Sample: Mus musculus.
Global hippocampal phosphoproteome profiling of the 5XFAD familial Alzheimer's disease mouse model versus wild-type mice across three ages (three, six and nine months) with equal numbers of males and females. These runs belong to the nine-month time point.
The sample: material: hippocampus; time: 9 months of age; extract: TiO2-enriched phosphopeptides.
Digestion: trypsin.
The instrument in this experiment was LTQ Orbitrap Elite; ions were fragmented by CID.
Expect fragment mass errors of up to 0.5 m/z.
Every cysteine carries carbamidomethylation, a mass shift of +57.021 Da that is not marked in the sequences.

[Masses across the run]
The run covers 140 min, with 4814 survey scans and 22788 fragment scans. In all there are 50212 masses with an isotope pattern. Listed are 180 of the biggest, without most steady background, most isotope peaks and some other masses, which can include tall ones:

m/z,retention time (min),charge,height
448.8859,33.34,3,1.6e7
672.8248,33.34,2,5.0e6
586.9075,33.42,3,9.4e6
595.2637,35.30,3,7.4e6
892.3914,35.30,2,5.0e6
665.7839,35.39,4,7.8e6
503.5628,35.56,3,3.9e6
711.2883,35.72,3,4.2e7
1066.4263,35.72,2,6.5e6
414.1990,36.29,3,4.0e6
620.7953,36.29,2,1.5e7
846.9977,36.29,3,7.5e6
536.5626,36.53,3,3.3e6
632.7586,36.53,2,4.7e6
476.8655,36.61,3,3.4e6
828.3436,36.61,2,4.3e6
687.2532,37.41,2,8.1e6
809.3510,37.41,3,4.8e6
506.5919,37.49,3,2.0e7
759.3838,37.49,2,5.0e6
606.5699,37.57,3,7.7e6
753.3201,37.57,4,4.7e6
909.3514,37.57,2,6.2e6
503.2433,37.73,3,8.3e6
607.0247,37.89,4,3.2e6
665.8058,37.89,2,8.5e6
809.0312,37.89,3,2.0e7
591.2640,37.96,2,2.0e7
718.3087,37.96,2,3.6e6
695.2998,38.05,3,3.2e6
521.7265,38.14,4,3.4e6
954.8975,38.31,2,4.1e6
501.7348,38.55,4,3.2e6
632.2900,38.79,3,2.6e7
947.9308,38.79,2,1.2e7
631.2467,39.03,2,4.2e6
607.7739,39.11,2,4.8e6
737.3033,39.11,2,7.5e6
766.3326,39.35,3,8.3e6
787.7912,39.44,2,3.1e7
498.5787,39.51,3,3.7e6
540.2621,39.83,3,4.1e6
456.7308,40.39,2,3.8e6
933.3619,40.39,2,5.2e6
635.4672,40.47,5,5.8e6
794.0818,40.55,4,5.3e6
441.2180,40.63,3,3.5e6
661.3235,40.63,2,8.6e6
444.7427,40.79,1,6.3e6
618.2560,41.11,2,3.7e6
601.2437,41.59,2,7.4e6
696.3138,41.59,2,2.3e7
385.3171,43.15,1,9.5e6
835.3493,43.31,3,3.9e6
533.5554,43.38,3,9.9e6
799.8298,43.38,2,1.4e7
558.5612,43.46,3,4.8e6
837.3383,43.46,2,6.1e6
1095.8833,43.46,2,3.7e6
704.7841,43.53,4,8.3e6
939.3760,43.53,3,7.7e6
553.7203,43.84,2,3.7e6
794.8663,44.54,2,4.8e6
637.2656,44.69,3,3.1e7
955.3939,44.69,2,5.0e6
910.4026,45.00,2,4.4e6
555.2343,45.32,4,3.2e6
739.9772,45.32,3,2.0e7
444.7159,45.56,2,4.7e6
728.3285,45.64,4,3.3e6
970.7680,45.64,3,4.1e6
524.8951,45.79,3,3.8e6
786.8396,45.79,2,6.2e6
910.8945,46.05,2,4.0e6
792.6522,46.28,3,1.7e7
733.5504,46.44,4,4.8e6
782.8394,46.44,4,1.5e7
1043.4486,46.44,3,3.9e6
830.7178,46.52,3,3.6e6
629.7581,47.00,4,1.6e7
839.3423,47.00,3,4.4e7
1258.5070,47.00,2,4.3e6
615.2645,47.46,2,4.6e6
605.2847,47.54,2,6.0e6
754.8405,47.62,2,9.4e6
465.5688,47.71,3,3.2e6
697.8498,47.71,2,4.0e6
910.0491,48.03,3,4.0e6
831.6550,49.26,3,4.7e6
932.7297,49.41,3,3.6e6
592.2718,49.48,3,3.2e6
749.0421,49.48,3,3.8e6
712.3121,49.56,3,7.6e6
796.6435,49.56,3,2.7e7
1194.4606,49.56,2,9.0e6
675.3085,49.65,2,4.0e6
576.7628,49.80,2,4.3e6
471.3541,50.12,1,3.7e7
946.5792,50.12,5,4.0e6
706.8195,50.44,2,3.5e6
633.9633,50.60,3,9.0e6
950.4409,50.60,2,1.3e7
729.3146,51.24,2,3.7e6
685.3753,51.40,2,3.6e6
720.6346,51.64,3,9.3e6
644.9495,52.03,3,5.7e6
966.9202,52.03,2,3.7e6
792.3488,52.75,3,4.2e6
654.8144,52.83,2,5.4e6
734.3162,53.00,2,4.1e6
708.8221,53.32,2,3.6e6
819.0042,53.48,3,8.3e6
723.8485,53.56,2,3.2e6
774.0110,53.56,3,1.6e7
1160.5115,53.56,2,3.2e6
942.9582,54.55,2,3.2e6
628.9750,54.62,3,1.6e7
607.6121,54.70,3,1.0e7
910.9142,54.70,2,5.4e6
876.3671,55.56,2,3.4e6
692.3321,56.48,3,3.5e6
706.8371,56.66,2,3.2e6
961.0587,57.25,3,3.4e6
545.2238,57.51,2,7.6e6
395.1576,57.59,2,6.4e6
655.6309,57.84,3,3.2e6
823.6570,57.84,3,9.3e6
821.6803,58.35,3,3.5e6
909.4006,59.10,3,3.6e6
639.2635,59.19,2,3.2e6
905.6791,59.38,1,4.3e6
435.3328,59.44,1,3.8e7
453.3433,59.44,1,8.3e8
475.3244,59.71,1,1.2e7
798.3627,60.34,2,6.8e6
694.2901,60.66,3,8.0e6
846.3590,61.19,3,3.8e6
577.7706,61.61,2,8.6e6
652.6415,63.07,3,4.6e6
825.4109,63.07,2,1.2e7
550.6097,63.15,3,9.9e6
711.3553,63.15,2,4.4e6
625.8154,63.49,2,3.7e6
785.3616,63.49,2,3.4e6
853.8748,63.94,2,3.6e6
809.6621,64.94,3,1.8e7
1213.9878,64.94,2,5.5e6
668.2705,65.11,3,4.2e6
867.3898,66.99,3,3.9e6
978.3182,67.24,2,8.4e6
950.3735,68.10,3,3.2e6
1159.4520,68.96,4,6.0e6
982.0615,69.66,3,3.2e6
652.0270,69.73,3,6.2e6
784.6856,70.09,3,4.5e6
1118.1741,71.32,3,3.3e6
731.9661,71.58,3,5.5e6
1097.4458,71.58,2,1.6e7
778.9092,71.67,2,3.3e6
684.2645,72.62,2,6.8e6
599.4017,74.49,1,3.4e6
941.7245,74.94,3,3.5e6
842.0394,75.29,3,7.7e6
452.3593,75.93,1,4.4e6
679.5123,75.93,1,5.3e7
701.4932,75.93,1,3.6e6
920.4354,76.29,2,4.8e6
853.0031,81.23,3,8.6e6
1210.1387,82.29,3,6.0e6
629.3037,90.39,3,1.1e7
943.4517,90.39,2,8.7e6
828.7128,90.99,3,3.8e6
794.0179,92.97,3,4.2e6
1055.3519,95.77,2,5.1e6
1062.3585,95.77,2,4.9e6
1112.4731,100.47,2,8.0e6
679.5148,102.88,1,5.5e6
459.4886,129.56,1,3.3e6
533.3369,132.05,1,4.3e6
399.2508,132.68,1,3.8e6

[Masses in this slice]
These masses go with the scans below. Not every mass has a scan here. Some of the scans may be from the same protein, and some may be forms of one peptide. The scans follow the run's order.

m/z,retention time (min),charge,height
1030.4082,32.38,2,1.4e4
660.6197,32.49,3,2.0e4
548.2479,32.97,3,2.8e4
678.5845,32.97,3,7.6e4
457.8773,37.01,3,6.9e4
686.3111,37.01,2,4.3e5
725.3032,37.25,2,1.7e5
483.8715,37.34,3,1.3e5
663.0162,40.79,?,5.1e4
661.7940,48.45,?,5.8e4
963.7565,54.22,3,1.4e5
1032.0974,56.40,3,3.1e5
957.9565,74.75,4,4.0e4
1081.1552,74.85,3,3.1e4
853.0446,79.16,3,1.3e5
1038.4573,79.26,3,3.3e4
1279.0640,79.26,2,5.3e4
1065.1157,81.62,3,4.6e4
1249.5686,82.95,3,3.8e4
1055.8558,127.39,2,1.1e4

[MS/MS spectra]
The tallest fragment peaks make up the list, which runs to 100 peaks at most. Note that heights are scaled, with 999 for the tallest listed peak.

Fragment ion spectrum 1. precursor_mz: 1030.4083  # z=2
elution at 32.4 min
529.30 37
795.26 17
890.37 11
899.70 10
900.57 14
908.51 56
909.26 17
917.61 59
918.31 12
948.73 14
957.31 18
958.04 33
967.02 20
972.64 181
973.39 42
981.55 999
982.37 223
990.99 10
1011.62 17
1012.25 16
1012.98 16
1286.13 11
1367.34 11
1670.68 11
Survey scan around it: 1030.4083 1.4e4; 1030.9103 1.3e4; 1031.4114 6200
Assigned peaks:
mz,ion
529.30,b(5)
908.51,b(18)-H3PO4^2+
981.55,p-H3PO4^2+
Putative peptide: GRAEDEGS(ph)TEEGGKADEDK (0.40) / GRAEDEGST(ph)EEGGKADEDK (0.20) / something unlisted (0.40)

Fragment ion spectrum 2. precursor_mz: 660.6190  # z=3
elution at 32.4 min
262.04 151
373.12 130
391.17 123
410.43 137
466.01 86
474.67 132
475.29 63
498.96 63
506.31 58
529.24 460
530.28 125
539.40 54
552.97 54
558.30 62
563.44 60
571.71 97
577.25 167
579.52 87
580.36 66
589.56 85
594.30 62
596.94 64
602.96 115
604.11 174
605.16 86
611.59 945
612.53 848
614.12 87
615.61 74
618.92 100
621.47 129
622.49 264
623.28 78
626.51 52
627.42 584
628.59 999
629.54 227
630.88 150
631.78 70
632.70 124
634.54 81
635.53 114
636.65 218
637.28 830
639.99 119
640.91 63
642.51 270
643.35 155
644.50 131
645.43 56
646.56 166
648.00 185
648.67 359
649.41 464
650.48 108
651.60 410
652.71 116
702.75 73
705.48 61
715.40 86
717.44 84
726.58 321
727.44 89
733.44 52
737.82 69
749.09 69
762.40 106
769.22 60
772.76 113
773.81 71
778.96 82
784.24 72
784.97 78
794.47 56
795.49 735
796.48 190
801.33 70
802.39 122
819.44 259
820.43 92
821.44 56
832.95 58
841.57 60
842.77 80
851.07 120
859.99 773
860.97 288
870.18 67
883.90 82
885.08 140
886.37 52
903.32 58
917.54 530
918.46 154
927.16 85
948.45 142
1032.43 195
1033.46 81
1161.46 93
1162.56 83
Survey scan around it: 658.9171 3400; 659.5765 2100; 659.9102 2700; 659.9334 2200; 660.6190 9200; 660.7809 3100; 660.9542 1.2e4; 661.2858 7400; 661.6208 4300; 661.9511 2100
Assigned peaks:
mz,ion
262.04,y(2)
391.17,y(3)
506.31,y(4)
577.25,y(5)
705.48,y(6)
762.40,y(7)
819.44,y(8)
410.43,y(8)^2+
948.45,y(9)
474.67,y(9)^2+
539.40,y(10)^2+
726.58,y(14)^2+
883.90,y(17)^2+
529.24,b(5)
715.40,b(7)
903.32,b(9)
1032.43,b(10)
1161.46,b(11)
737.82,b(15)^2+
795.49,b(16)^2+
859.99,b(17)^2+
917.54,b(18)^2+
801.33,y(8)-H2O
886.37,b(9)-NH3
802.39,b(8) or y(8)-NH3
530.28,b(5) 13C
820.43,y(8) 13C
1033.46,b(10) 13C
1162.56,b(11) 13C
Putative peptide: GRAEDEGSTEEGGKADEDK (0.99)

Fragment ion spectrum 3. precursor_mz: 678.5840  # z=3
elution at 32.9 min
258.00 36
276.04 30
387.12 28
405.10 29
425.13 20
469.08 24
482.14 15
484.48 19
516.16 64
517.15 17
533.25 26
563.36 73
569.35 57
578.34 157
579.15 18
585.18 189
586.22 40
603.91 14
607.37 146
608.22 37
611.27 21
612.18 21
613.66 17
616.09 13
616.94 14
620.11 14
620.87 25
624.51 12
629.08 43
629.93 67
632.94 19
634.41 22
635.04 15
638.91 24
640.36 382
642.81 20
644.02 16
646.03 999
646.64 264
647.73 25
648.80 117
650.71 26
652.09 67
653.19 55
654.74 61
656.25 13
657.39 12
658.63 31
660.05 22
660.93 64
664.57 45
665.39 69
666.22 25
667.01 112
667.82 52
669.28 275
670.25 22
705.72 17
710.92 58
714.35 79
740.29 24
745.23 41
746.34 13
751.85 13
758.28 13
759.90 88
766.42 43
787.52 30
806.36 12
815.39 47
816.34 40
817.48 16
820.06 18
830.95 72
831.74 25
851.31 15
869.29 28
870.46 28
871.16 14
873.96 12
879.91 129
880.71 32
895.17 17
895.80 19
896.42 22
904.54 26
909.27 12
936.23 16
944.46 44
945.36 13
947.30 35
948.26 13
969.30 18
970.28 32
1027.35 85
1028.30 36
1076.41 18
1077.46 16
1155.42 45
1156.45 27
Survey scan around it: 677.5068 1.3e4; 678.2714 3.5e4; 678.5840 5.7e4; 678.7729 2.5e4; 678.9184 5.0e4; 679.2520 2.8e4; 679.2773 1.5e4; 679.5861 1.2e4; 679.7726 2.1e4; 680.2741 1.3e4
Assigned peaks:
mz,ion
276.04,y(2)
607.37,y(5)
563.36,y(9)^2+
759.90,y(12)^2+
640.36,y(15)^3+
516.16,b(4)
533.25,b(8)^2+
714.35,b(11)^2+
815.39,b(13)^2+
879.91,b(14)^2+
944.46,b(15)^2+
710.92,y(12)-H3PO4^2+
585.18,b(5)-H3PO4
766.42,b(13)-H3PO4^2+
830.95,b(14)-H3PO4^2+
646.03,p-H3PO4^3+
517.15,b(4) 13C
586.22,b(5)-H3PO4 13C
608.22,y(5) 13C
Putative peptide: DREDS(ph)PERCSDSDEEK (0.98)

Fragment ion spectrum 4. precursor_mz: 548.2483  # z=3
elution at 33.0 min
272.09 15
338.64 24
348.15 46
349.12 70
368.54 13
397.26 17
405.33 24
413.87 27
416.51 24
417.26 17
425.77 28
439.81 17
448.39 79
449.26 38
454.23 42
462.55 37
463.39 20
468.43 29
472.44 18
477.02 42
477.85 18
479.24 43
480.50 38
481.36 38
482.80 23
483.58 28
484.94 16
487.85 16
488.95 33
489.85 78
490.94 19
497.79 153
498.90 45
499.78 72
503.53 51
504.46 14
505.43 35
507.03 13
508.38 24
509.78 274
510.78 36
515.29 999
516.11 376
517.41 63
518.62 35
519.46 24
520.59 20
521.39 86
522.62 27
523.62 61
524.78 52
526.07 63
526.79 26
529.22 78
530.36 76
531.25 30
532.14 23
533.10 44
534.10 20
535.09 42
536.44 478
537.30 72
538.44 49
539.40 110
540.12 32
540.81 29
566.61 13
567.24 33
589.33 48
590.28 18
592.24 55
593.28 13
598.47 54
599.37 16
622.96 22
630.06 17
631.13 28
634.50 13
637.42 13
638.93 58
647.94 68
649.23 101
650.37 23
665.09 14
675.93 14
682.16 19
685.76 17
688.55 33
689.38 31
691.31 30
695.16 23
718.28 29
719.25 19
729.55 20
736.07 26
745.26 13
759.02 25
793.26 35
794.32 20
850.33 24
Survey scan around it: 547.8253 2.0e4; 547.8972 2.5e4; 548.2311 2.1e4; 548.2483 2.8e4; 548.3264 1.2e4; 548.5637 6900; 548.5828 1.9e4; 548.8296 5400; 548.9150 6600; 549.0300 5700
Assigned peaks:
mz,ion
349.12,y(3)
592.24,y(6)
649.23,y(7)
850.33,y(9)
539.40,y(11)^2+
793.26,b(6)
497.79,b(8)^2+
567.24,b(5)-H3PO4
515.29,p-H3PO4^3+
593.28,y(6) 13C
650.37,y(7) 13C
794.32,b(6) 13C
Putative peptide: RQNS(ph)VQNSGGSVSSR (0.99)

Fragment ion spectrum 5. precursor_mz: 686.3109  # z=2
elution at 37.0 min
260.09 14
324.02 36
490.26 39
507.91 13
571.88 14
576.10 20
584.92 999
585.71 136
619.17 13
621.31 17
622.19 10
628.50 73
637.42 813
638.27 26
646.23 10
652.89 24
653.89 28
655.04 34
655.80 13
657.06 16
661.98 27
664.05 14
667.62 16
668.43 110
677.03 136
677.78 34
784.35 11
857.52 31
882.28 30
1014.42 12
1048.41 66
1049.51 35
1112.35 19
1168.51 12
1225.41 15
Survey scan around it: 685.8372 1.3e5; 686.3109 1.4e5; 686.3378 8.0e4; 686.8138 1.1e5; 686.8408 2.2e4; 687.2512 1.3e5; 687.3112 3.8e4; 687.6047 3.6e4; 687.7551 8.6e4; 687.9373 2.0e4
Assigned peaks:
mz,ion
260.09,y(2)
490.26,y(4)
1048.41,y(10)
324.02,b(2)
882.28,b(8)
1112.35,b(10)
1225.41,b(11)
784.35,b(8)-H3PO4
1014.42,b(10)-H3PO4
637.42,p-H3PO4^2+
677.03,p-H2O^2+
1049.51,y(10) 13C
Putative peptide: RS(ph)PTSTGDTELK (0.85) / something unlisted (0.15)

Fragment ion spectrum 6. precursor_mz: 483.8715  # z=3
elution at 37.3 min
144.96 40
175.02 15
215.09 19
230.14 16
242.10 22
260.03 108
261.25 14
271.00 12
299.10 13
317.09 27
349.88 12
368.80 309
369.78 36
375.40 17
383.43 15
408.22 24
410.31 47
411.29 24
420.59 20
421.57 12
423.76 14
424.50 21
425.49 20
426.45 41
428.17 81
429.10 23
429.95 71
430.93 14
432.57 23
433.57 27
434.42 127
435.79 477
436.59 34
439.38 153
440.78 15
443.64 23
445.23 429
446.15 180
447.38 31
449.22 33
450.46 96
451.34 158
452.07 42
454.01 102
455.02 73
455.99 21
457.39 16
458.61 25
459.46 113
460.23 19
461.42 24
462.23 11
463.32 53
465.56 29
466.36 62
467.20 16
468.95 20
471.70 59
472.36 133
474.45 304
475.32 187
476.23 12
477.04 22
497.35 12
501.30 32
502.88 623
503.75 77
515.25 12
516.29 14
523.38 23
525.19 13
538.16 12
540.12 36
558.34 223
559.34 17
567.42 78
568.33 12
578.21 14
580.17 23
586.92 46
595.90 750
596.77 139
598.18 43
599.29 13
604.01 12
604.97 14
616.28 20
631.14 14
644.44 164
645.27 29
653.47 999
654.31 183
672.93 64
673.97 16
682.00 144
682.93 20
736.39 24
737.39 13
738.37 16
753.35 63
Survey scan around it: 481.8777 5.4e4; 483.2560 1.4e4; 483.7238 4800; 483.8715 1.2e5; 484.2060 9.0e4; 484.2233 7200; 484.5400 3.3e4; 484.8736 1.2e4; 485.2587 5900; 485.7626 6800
Assigned peaks:
mz,ion
736.39,y(6)
368.80,y(6)^2+
459.46,y(7)^2+
502.88,y(8)^2+
567.42,y(9)^2+
595.90,y(10)^2+
653.47,y(11)^2+
682.00,y(12)^2+
144.96,b(2)
260.03,b(3)
317.09,b(4)
410.31,y(7)-H3PO4^2+
450.46,y(7)-H2O^2+
454.01,y(8)-H3PO4^2+
558.34,y(9)-H2O^2+
644.44,y(11)-H2O^2+
242.10,b(3)-H2O
428.17,b(5)-H2O
451.34,p-H3PO4^3+
429.10,b(5)-H2O 13C
737.39,y(6) 13C
Putative peptide: SGDGEST(ph)PVEHVR (0.95)

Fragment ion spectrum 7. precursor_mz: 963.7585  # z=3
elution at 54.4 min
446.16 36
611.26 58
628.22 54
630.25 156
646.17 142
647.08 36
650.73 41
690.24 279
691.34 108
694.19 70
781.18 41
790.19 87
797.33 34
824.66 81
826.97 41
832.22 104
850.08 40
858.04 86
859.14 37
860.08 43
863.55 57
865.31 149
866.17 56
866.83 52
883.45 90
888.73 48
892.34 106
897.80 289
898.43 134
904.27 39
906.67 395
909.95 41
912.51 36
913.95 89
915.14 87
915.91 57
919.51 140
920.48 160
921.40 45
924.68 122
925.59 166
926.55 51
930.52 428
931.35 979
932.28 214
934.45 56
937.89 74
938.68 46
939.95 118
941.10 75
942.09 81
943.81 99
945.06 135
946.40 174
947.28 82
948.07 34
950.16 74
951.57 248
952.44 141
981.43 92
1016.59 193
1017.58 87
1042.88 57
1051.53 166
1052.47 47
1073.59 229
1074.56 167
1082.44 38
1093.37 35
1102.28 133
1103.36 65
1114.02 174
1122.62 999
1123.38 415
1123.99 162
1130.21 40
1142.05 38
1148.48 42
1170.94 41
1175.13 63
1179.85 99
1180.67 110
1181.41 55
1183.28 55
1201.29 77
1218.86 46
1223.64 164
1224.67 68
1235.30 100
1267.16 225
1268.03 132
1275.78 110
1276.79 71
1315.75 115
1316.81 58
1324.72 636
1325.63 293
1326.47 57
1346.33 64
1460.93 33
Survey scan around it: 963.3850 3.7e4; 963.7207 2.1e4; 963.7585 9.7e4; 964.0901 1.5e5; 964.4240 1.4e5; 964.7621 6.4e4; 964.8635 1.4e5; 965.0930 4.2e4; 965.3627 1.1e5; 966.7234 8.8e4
Assigned peaks:
mz,ion
690.24,y(6)
1122.62,y(20)^2+
1179.85,y(21)^2+
1223.64,y(22)^2+
1267.16,y(23)^2+
1324.72,y(24)^2+
883.45,y(24)^3+
646.17,b(6)
1275.78,y(24)-H3PO4^2+
628.22,b(6)-H2O
951.57,b(18)-H2O^2+
1051.53,b(20)-H3PO4^2+
1148.48,b(22)-H3PO4^2+
931.35,p-H3PO4^3+
647.08,b(6) 13C
691.34,y(6) 13C
Putative peptide: LQDSSDPDTGSEEEVSSRLS(ph)PPHSPR (0.55) / LQDSSDPDT(ph)GSEEEVSSRLSPPHSPR (0.25) / something unlisted (0.20)

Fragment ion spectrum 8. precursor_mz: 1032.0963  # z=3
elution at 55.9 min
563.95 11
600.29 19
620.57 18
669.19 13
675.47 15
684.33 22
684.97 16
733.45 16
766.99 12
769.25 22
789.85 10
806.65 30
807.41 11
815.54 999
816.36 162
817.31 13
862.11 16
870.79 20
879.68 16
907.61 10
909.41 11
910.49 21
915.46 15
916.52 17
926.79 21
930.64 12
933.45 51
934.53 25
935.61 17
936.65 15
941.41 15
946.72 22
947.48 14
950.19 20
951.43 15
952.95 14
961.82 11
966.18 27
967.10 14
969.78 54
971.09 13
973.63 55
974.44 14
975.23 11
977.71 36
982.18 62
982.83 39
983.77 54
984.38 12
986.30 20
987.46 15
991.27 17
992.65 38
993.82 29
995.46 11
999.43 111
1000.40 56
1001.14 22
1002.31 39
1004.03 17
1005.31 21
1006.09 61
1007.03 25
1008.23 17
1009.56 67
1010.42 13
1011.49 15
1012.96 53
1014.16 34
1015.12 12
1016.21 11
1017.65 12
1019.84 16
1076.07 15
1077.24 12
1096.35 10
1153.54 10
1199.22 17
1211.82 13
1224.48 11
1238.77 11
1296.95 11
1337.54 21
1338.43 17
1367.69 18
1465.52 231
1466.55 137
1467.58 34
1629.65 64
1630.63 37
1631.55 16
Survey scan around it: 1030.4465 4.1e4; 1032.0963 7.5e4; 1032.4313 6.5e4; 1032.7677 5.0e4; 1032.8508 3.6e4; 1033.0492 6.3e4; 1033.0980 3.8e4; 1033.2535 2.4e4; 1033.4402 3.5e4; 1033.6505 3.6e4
Assigned peaks:
mz,ion
1629.65,y(14)
815.54,y(14)^2+
910.49,b(8)
1337.54,b(12)
1465.52,b(13)
684.33,b(13)-H3PO4^2+
999.43,p-H3PO4^3+
1338.43,b(12) 13C
1466.55,b(13) 13C
1630.63,y(14) 13C
Putative peptide: TSRGS(ph)EPDDAQLQPPEDDDVNEDTVER (0.40) / TS(ph)RGSEPDDAQLQPPEDDDVNEDTVER (0.35) / T(ph)SRGSEPDDAQLQPPEDDDVNEDTVER (0.15)

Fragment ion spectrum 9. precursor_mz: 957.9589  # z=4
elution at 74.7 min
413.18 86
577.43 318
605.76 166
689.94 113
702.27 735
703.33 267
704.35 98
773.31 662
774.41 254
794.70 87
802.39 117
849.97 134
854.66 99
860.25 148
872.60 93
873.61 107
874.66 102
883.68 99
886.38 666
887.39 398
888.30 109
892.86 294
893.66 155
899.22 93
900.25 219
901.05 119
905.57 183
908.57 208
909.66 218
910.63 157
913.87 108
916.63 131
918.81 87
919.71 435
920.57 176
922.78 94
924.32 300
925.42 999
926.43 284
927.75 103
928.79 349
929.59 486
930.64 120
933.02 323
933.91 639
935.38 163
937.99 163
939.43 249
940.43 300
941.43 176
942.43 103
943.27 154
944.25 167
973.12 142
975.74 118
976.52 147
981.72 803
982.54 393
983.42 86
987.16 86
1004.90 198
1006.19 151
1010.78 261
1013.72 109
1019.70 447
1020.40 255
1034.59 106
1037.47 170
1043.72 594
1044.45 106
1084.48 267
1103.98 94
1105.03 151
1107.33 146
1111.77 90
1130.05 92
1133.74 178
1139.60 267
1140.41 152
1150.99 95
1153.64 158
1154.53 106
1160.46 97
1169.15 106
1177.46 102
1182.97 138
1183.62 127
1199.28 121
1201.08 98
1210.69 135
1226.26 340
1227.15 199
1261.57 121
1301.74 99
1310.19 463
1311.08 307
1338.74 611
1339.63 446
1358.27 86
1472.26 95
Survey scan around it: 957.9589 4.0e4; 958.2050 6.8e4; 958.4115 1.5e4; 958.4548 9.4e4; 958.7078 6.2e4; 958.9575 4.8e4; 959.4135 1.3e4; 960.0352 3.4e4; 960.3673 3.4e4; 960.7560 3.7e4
Assigned peaks:
mz,ion
702.27,y(6)
773.31,y(7)
886.38,y(8)
1153.64,y(11)
577.43,y(11)^2+
1210.69,y(12)
1084.48,y(21)^2+
413.18,b(4)
1105.03,b(19)^2+
1169.15,b(20)^2+
1226.26,b(21)^2+
1310.19,b(23)^2+
1338.74,b(24)^2+
1472.26,b(27)^2+
981.72,b(27)^3+
1019.70,b(28)^3+
939.43,y(9)-H2O
1037.47,b(10)-H3PO4
925.42,b(25)^3+ or b(26)-H3PO4^3+
933.91,p-H3PO4^4+
703.33,y(6) 13C
774.41,y(7) 13C
887.39,y(8) 13C
1154.53,y(11) 13C
Putative peptide: VEAIPNS(ph)KSEEETS(ph)PLVTHQNPAGPVAIAPELESK (0.55) / VEAIPNSKS(ph)EEETS(ph)PLVTHQNPAGPVAIAPELESK (0.20) / VEAIPNSKSEEET(ph)S(ph)PLVTHQNPAGPVAIAPELESK (0.10) / VEAIPNS(ph)KSEEET(ph)SPLVTHQNPAGPVAIAPELESK (0.05)

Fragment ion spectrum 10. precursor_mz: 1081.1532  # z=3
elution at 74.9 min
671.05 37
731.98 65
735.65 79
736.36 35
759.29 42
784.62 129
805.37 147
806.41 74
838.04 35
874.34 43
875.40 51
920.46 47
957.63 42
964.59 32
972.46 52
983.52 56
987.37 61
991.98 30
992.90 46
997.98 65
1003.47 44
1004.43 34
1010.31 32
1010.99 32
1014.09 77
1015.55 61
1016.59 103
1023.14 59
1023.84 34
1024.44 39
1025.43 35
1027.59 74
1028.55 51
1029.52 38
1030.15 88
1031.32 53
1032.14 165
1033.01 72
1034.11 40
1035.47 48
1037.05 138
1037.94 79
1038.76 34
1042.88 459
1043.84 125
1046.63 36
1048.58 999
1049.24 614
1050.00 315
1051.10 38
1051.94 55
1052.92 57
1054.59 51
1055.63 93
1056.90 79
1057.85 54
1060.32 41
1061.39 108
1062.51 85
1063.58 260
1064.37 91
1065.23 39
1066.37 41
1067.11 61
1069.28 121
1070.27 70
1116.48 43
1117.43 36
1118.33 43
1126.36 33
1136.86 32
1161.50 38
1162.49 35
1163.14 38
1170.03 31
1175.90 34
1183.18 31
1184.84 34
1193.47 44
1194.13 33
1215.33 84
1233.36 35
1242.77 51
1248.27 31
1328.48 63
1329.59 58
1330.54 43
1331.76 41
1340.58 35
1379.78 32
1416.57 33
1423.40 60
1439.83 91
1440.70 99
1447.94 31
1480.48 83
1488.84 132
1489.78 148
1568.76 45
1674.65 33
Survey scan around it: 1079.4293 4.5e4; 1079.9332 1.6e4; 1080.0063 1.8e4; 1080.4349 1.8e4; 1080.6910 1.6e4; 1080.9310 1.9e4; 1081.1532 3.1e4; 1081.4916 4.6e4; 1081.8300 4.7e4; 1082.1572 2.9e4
Assigned peaks:
mz,ion
805.37,y(6)
972.46,y(7)
1063.58,y(18)^2+
1488.84,y(25)^2+
759.29,b(6)
987.37,b(8)
1116.48,b(9)
1215.33,b(10)
1328.48,b(11)
1674.65,b(15)
1003.47,y(8)-H3PO4
1439.83,y(25)-H3PO4^2+
1170.03,b(21)-H3PO4^2+
1048.58,p-H3PO4^3+
806.41,y(6) 13C
1004.43,y(8)-H3PO4 13C
1117.43,b(9) 13C
1329.59,b(11) 13C
Putative peptide: HQMSCDDIEVLSTGTPLQQES(ph)PELYRK (0.98)

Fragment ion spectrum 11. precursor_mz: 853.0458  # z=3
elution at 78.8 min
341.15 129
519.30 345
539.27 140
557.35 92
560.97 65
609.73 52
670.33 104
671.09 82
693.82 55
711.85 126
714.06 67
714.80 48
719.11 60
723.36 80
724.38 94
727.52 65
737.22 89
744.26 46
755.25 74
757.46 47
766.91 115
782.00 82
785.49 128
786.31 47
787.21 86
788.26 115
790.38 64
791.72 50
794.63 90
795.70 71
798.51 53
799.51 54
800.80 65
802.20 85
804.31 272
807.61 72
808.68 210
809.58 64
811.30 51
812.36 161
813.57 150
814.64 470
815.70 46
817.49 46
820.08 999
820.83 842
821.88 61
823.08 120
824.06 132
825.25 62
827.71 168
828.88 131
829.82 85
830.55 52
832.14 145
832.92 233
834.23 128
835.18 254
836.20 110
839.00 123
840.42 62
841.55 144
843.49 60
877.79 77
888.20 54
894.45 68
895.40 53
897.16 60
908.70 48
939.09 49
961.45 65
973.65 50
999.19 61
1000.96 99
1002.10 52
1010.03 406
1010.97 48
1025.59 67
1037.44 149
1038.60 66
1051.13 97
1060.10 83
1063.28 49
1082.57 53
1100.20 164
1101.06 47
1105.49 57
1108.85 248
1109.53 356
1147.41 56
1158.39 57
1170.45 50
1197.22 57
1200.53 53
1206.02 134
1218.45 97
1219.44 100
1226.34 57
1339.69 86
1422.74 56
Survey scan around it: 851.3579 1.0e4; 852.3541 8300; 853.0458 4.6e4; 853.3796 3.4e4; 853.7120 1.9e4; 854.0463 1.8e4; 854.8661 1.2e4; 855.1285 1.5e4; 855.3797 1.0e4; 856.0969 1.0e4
Assigned peaks:
mz,ion
557.35,y(5)
724.38,y(6)
811.30,y(7)
1037.44,y(9)
519.30,y(9)^2+
1218.45,y(10)
723.36,y(12)^2+
766.91,y(13)^2+
832.14,y(14)^2+
1010.03,y(17)^2+
1108.85,y(19)^2+
341.15,b(3)
539.27,b(5)
894.45,b(8)
1025.59,b(9)
1339.69,b(12)
670.33,b(12)^2+
1170.45,b(20)^2+
1206.02,b(21)^2+
1422.74,b(13)-H3PO4
711.85,b(13)-H3PO4^2+
1060.10,y(19)-H3PO4^2+ or y(18)^2+
820.08,p-H3PO4^3+
1038.60,y(9) 13C
Putative peptide: LQVPTPEEMSNLT(ph)PESS(ph)PELAK (0.90) / LQVPTPEEMSNLT(ph)PES(ph)SPELAK (0.10)

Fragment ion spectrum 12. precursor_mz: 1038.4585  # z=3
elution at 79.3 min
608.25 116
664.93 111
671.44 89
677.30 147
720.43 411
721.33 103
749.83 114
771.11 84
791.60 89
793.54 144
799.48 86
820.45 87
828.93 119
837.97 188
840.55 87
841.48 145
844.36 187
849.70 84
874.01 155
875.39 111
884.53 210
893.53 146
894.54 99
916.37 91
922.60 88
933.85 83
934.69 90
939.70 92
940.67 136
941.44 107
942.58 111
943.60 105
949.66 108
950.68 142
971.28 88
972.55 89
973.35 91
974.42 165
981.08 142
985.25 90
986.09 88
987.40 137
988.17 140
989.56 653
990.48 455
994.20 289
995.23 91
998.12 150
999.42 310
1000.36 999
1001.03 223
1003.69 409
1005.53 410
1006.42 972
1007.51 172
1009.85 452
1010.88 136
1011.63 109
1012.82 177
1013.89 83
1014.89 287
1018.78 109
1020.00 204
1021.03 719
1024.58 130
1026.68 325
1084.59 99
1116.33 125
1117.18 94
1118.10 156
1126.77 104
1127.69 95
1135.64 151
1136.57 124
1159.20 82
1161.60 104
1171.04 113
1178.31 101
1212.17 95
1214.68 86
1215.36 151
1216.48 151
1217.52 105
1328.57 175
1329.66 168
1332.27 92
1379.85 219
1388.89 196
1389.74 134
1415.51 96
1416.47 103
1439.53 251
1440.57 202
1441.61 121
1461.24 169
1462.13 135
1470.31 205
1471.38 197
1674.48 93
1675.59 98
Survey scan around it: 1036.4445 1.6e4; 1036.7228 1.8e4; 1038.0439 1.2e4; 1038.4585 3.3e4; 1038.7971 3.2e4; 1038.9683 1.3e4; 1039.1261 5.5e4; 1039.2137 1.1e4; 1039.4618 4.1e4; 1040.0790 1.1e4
Compared with scan 10, the neutral mass is about 128.08 Da lighter. The peaks in common include scan 10's b(8), b(9), b(10) and b(11). Shifted by that mass, divided by the ion's charge: scan 10's y(6) to 677.30 (y(5) here), y(7) to 844.36 (y(6) here), y(18)^2+ to 999.42 (y(17)^2+ here).
Assigned peaks:
mz,ion
677.30,y(5)
844.36,y(6)
973.35,y(7)
1439.53,y(11)
720.43,y(11)^2+
799.48,y(13)^2+
893.53,y(15)^2+
999.42,y(17)^2+
1178.31,y(20)^2+
987.40,b(8)
1116.33,b(9)
1215.36,b(10)
608.25,b(10)^2+
1328.57,b(11)
664.93,b(11)^2+
1415.51,b(12)
837.97,b(15)^2+
1135.64,b(20)^2+
1332.27,b(23)^2+
1388.89,b(24)^2+
1470.31,b(25)^2+
875.39,y(7)-H3PO4
1005.53,p-H3PO4^3+
1117.18,b(9) 13C
1329.66,b(11) 13C
1440.57,y(11) 13C
Putative peptide: HQMSCDDIEVLSTGTPLQQES(ph)PELYR (0.99)

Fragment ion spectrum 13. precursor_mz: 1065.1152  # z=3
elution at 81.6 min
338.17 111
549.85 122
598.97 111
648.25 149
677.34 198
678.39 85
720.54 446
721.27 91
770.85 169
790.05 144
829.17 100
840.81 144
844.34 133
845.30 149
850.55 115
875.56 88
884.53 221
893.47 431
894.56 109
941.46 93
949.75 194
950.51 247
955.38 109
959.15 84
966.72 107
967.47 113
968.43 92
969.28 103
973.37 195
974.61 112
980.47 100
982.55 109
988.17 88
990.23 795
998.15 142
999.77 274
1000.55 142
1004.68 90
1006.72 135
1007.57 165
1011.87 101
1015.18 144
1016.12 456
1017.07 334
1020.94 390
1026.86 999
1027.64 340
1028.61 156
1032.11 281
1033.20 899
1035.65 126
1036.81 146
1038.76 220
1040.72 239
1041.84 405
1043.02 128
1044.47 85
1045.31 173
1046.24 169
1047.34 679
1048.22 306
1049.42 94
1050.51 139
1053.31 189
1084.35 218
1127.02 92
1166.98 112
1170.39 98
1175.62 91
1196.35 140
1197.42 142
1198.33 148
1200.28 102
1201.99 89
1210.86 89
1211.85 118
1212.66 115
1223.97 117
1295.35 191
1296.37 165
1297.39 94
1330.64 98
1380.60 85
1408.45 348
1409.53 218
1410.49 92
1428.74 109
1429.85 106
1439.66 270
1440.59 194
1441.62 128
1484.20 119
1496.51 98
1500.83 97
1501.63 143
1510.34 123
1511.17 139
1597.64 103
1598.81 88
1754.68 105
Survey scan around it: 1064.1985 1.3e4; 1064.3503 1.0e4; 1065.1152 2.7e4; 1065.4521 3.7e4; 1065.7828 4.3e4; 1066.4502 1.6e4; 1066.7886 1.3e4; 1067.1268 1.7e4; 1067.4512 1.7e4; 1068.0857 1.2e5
Compared with scan 12, this peptide measures about 79.97 Da heavier. The peaks in common include scan 12's y(5), y(6), y(7), y(11), y(11)^2+, y(15)^2+ and y(17)^2+. Moved by the same mass, divided by the ion's charge: scan 12's b(9) to 1196.35, b(10) to 1295.35, b(10)^2+ to 648.25, b(11) to 1408.45, b(20)^2+ to 1175.62.
Assigned peaks:
mz,ion
338.17,y(2)
677.34,y(5)
844.34,y(6)
973.37,y(7)
1439.66,y(11)
720.54,y(11)^2+
770.85,y(12)^2+
1597.64,y(13)
893.47,y(15)^2+
999.77,y(17)^2+
1196.35,b(9)
1295.35,b(10)
648.25,b(10)^2+
1408.45,b(11)
1754.68,b(15)
1047.34,b(18)^2+
1175.62,b(20)^2+
1428.74,b(24)^2+
1510.34,b(25)^2+
955.38,y(7)-H2O
1015.18,y(18)-H3PO4^2+
969.28,b(8)-H3PO4
549.85,b(9)-H3PO4^2+
1197.42,b(10)-H3PO4
829.17,b(15)-H3PO4^2+
998.15,b(18)-H3PO4^2+
678.39,y(5) 13C
1296.37,b(10) 13C
1409.53,b(11) 13C
1440.59,y(11) 13C
1598.81,y(13) 13C
Putative peptide: HQMS(ph)CDDIEVLSTGTPLQQES(ph)PELYR (0.99)

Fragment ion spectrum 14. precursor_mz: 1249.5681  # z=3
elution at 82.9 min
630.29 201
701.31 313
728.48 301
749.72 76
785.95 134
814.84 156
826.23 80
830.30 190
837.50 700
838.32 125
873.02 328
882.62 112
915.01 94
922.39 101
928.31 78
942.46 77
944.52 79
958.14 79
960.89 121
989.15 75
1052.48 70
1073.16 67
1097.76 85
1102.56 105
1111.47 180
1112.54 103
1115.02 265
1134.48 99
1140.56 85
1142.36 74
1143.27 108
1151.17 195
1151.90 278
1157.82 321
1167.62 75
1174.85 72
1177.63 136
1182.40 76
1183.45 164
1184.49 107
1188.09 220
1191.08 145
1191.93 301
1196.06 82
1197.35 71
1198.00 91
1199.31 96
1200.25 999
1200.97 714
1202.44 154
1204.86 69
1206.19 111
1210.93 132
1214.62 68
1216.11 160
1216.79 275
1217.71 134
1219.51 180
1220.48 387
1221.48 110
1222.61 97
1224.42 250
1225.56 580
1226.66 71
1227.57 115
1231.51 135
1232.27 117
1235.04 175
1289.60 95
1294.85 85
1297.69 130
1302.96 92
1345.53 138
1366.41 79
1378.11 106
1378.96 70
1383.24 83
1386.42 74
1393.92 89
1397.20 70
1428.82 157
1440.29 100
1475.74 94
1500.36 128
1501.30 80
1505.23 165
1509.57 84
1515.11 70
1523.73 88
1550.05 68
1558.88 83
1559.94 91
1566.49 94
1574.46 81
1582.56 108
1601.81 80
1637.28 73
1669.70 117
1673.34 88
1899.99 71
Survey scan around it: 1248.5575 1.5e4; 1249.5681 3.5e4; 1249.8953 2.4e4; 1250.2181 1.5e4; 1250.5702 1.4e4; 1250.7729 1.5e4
Assigned peaks:
mz,ion
630.29,y(5)
701.31,y(6)
830.30,y(7)
1111.47,y(10)
1225.56,y(11)
873.02,y(16)^2+
922.39,y(17)^2+
1073.16,y(20)^2+
1566.49,y(31)^2+
728.48,b(7)
1200.25,b(12)
1558.88,b(32)^2+
1196.06,y(24)-H3PO4^2+
1182.40,b(12)-H2O
1183.45,b(12)-NH3
1509.57,y(30)^2+ or b(32)-H3PO4^2+
1601.81,y(32)^2+ or b(17)
1216.79,p-H3PO4^3+
1112.54,y(10) 13C
1184.49,b(12)-NH3 13C
1226.66,y(11) 13C
Putative peptide: GFPELALGTQDAGSEGAADDVAPSS(ph)PNPALEAPTQER selected as M+1 (0.60) / GFPELALGTQDAGSEGAADDVAPS(ph)SPNPALEAPTQER selected as M+1 (0.25)

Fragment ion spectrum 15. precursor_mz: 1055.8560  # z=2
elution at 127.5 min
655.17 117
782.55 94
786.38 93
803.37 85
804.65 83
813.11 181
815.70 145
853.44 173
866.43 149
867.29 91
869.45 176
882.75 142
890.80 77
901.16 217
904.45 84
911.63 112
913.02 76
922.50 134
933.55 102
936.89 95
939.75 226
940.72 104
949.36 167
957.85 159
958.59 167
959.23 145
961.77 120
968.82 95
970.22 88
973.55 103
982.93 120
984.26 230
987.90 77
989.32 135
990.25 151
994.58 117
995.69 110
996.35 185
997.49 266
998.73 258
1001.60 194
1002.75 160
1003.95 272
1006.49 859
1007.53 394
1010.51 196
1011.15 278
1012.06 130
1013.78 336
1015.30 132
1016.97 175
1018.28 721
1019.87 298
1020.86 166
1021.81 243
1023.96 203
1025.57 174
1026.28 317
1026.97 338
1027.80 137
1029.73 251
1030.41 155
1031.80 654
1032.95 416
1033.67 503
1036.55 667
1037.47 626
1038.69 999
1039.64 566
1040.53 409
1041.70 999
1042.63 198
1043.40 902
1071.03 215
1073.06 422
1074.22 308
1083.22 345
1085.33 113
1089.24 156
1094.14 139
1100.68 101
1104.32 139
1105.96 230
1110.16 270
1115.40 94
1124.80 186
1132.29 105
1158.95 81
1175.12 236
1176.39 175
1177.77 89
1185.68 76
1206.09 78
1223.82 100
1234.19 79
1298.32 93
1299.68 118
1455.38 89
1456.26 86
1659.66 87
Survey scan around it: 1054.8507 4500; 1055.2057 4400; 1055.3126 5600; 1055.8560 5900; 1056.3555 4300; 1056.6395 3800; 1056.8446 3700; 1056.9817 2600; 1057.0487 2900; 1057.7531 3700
Assigned peaks: no ion series assigned
Putative peptide: not identified

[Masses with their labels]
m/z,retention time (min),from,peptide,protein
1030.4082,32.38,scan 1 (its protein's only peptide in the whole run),GRAEDEGS(ph)TEEGGKADEDK (only a guess),"Tceal5, if the peptide is right (rests on one peptide)"
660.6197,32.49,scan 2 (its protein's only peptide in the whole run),GRAEDEGSTEEGGKADEDK,Tceal5 (rests on one peptide)
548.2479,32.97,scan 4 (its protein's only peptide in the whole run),RQNS(ph)VQNSGGSVSSR,Napepld (rests on one peptide)
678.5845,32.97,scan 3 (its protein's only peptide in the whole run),DREDS(ph)PERCSDSDEEK,Clint1 (rests on one peptide)
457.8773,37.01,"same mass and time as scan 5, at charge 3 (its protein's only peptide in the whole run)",RS(ph)PTSTGDTELK,Mark4 (rests on one peptide)
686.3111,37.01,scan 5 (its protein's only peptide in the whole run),RS(ph)PTSTGDTELK,Mark4 (rests on one peptide)
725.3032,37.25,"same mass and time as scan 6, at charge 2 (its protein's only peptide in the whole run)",SGDGEST(ph)PVEHVR,Cyfip1 (rests on one peptide)
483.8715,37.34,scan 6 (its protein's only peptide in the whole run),SGDGEST(ph)PVEHVR,Cyfip1 (rests on one peptide)
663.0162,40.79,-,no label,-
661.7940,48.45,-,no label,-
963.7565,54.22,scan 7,LQDSSDPDTGSEEEVSSRLS(ph)PPHSPR (uncertain),"Arhgef2, if the peptide is right"
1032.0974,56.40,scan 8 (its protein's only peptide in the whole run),TSRGS(ph)EPDDAQLQPPEDDDVNEDTVER (site uncertain),Rell2 (rests on one peptide)
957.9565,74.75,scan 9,VEAIPNS(ph)KSEEETS(ph)PLVTHQNPAGPVAIAPELESK (site uncertain),Slc1a4
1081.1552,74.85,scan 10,HQMSCDDIEVLSTGTPLQQES(ph)PELYRK,Jph3
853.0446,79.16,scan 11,LQVPTPEEMSNLT(ph)PESS(ph)PELAK (site uncertain),Brsk2
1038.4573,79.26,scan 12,HQMSCDDIEVLSTGTPLQQES(ph)PELYR,Jph3
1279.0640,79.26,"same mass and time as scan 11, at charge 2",LQVPTPEEMSNLT(ph)PESS(ph)PELAK (site uncertain),Brsk2
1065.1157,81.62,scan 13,HQMS(ph)CDDIEVLSTGTPLQQES(ph)PELYR,Jph3
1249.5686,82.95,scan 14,GFPELALGTQDAGSEGAADDVAPSS(ph)PNPALEAPTQER selected as M+1 (site uncertain),Plch2
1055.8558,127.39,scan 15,no label,-

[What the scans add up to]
- Scans 10, 12 and 13: 2 peptides of Junctophilin-3 (Jph3, Q9ET77). These scans cover residues 437-463 of its 744 residues.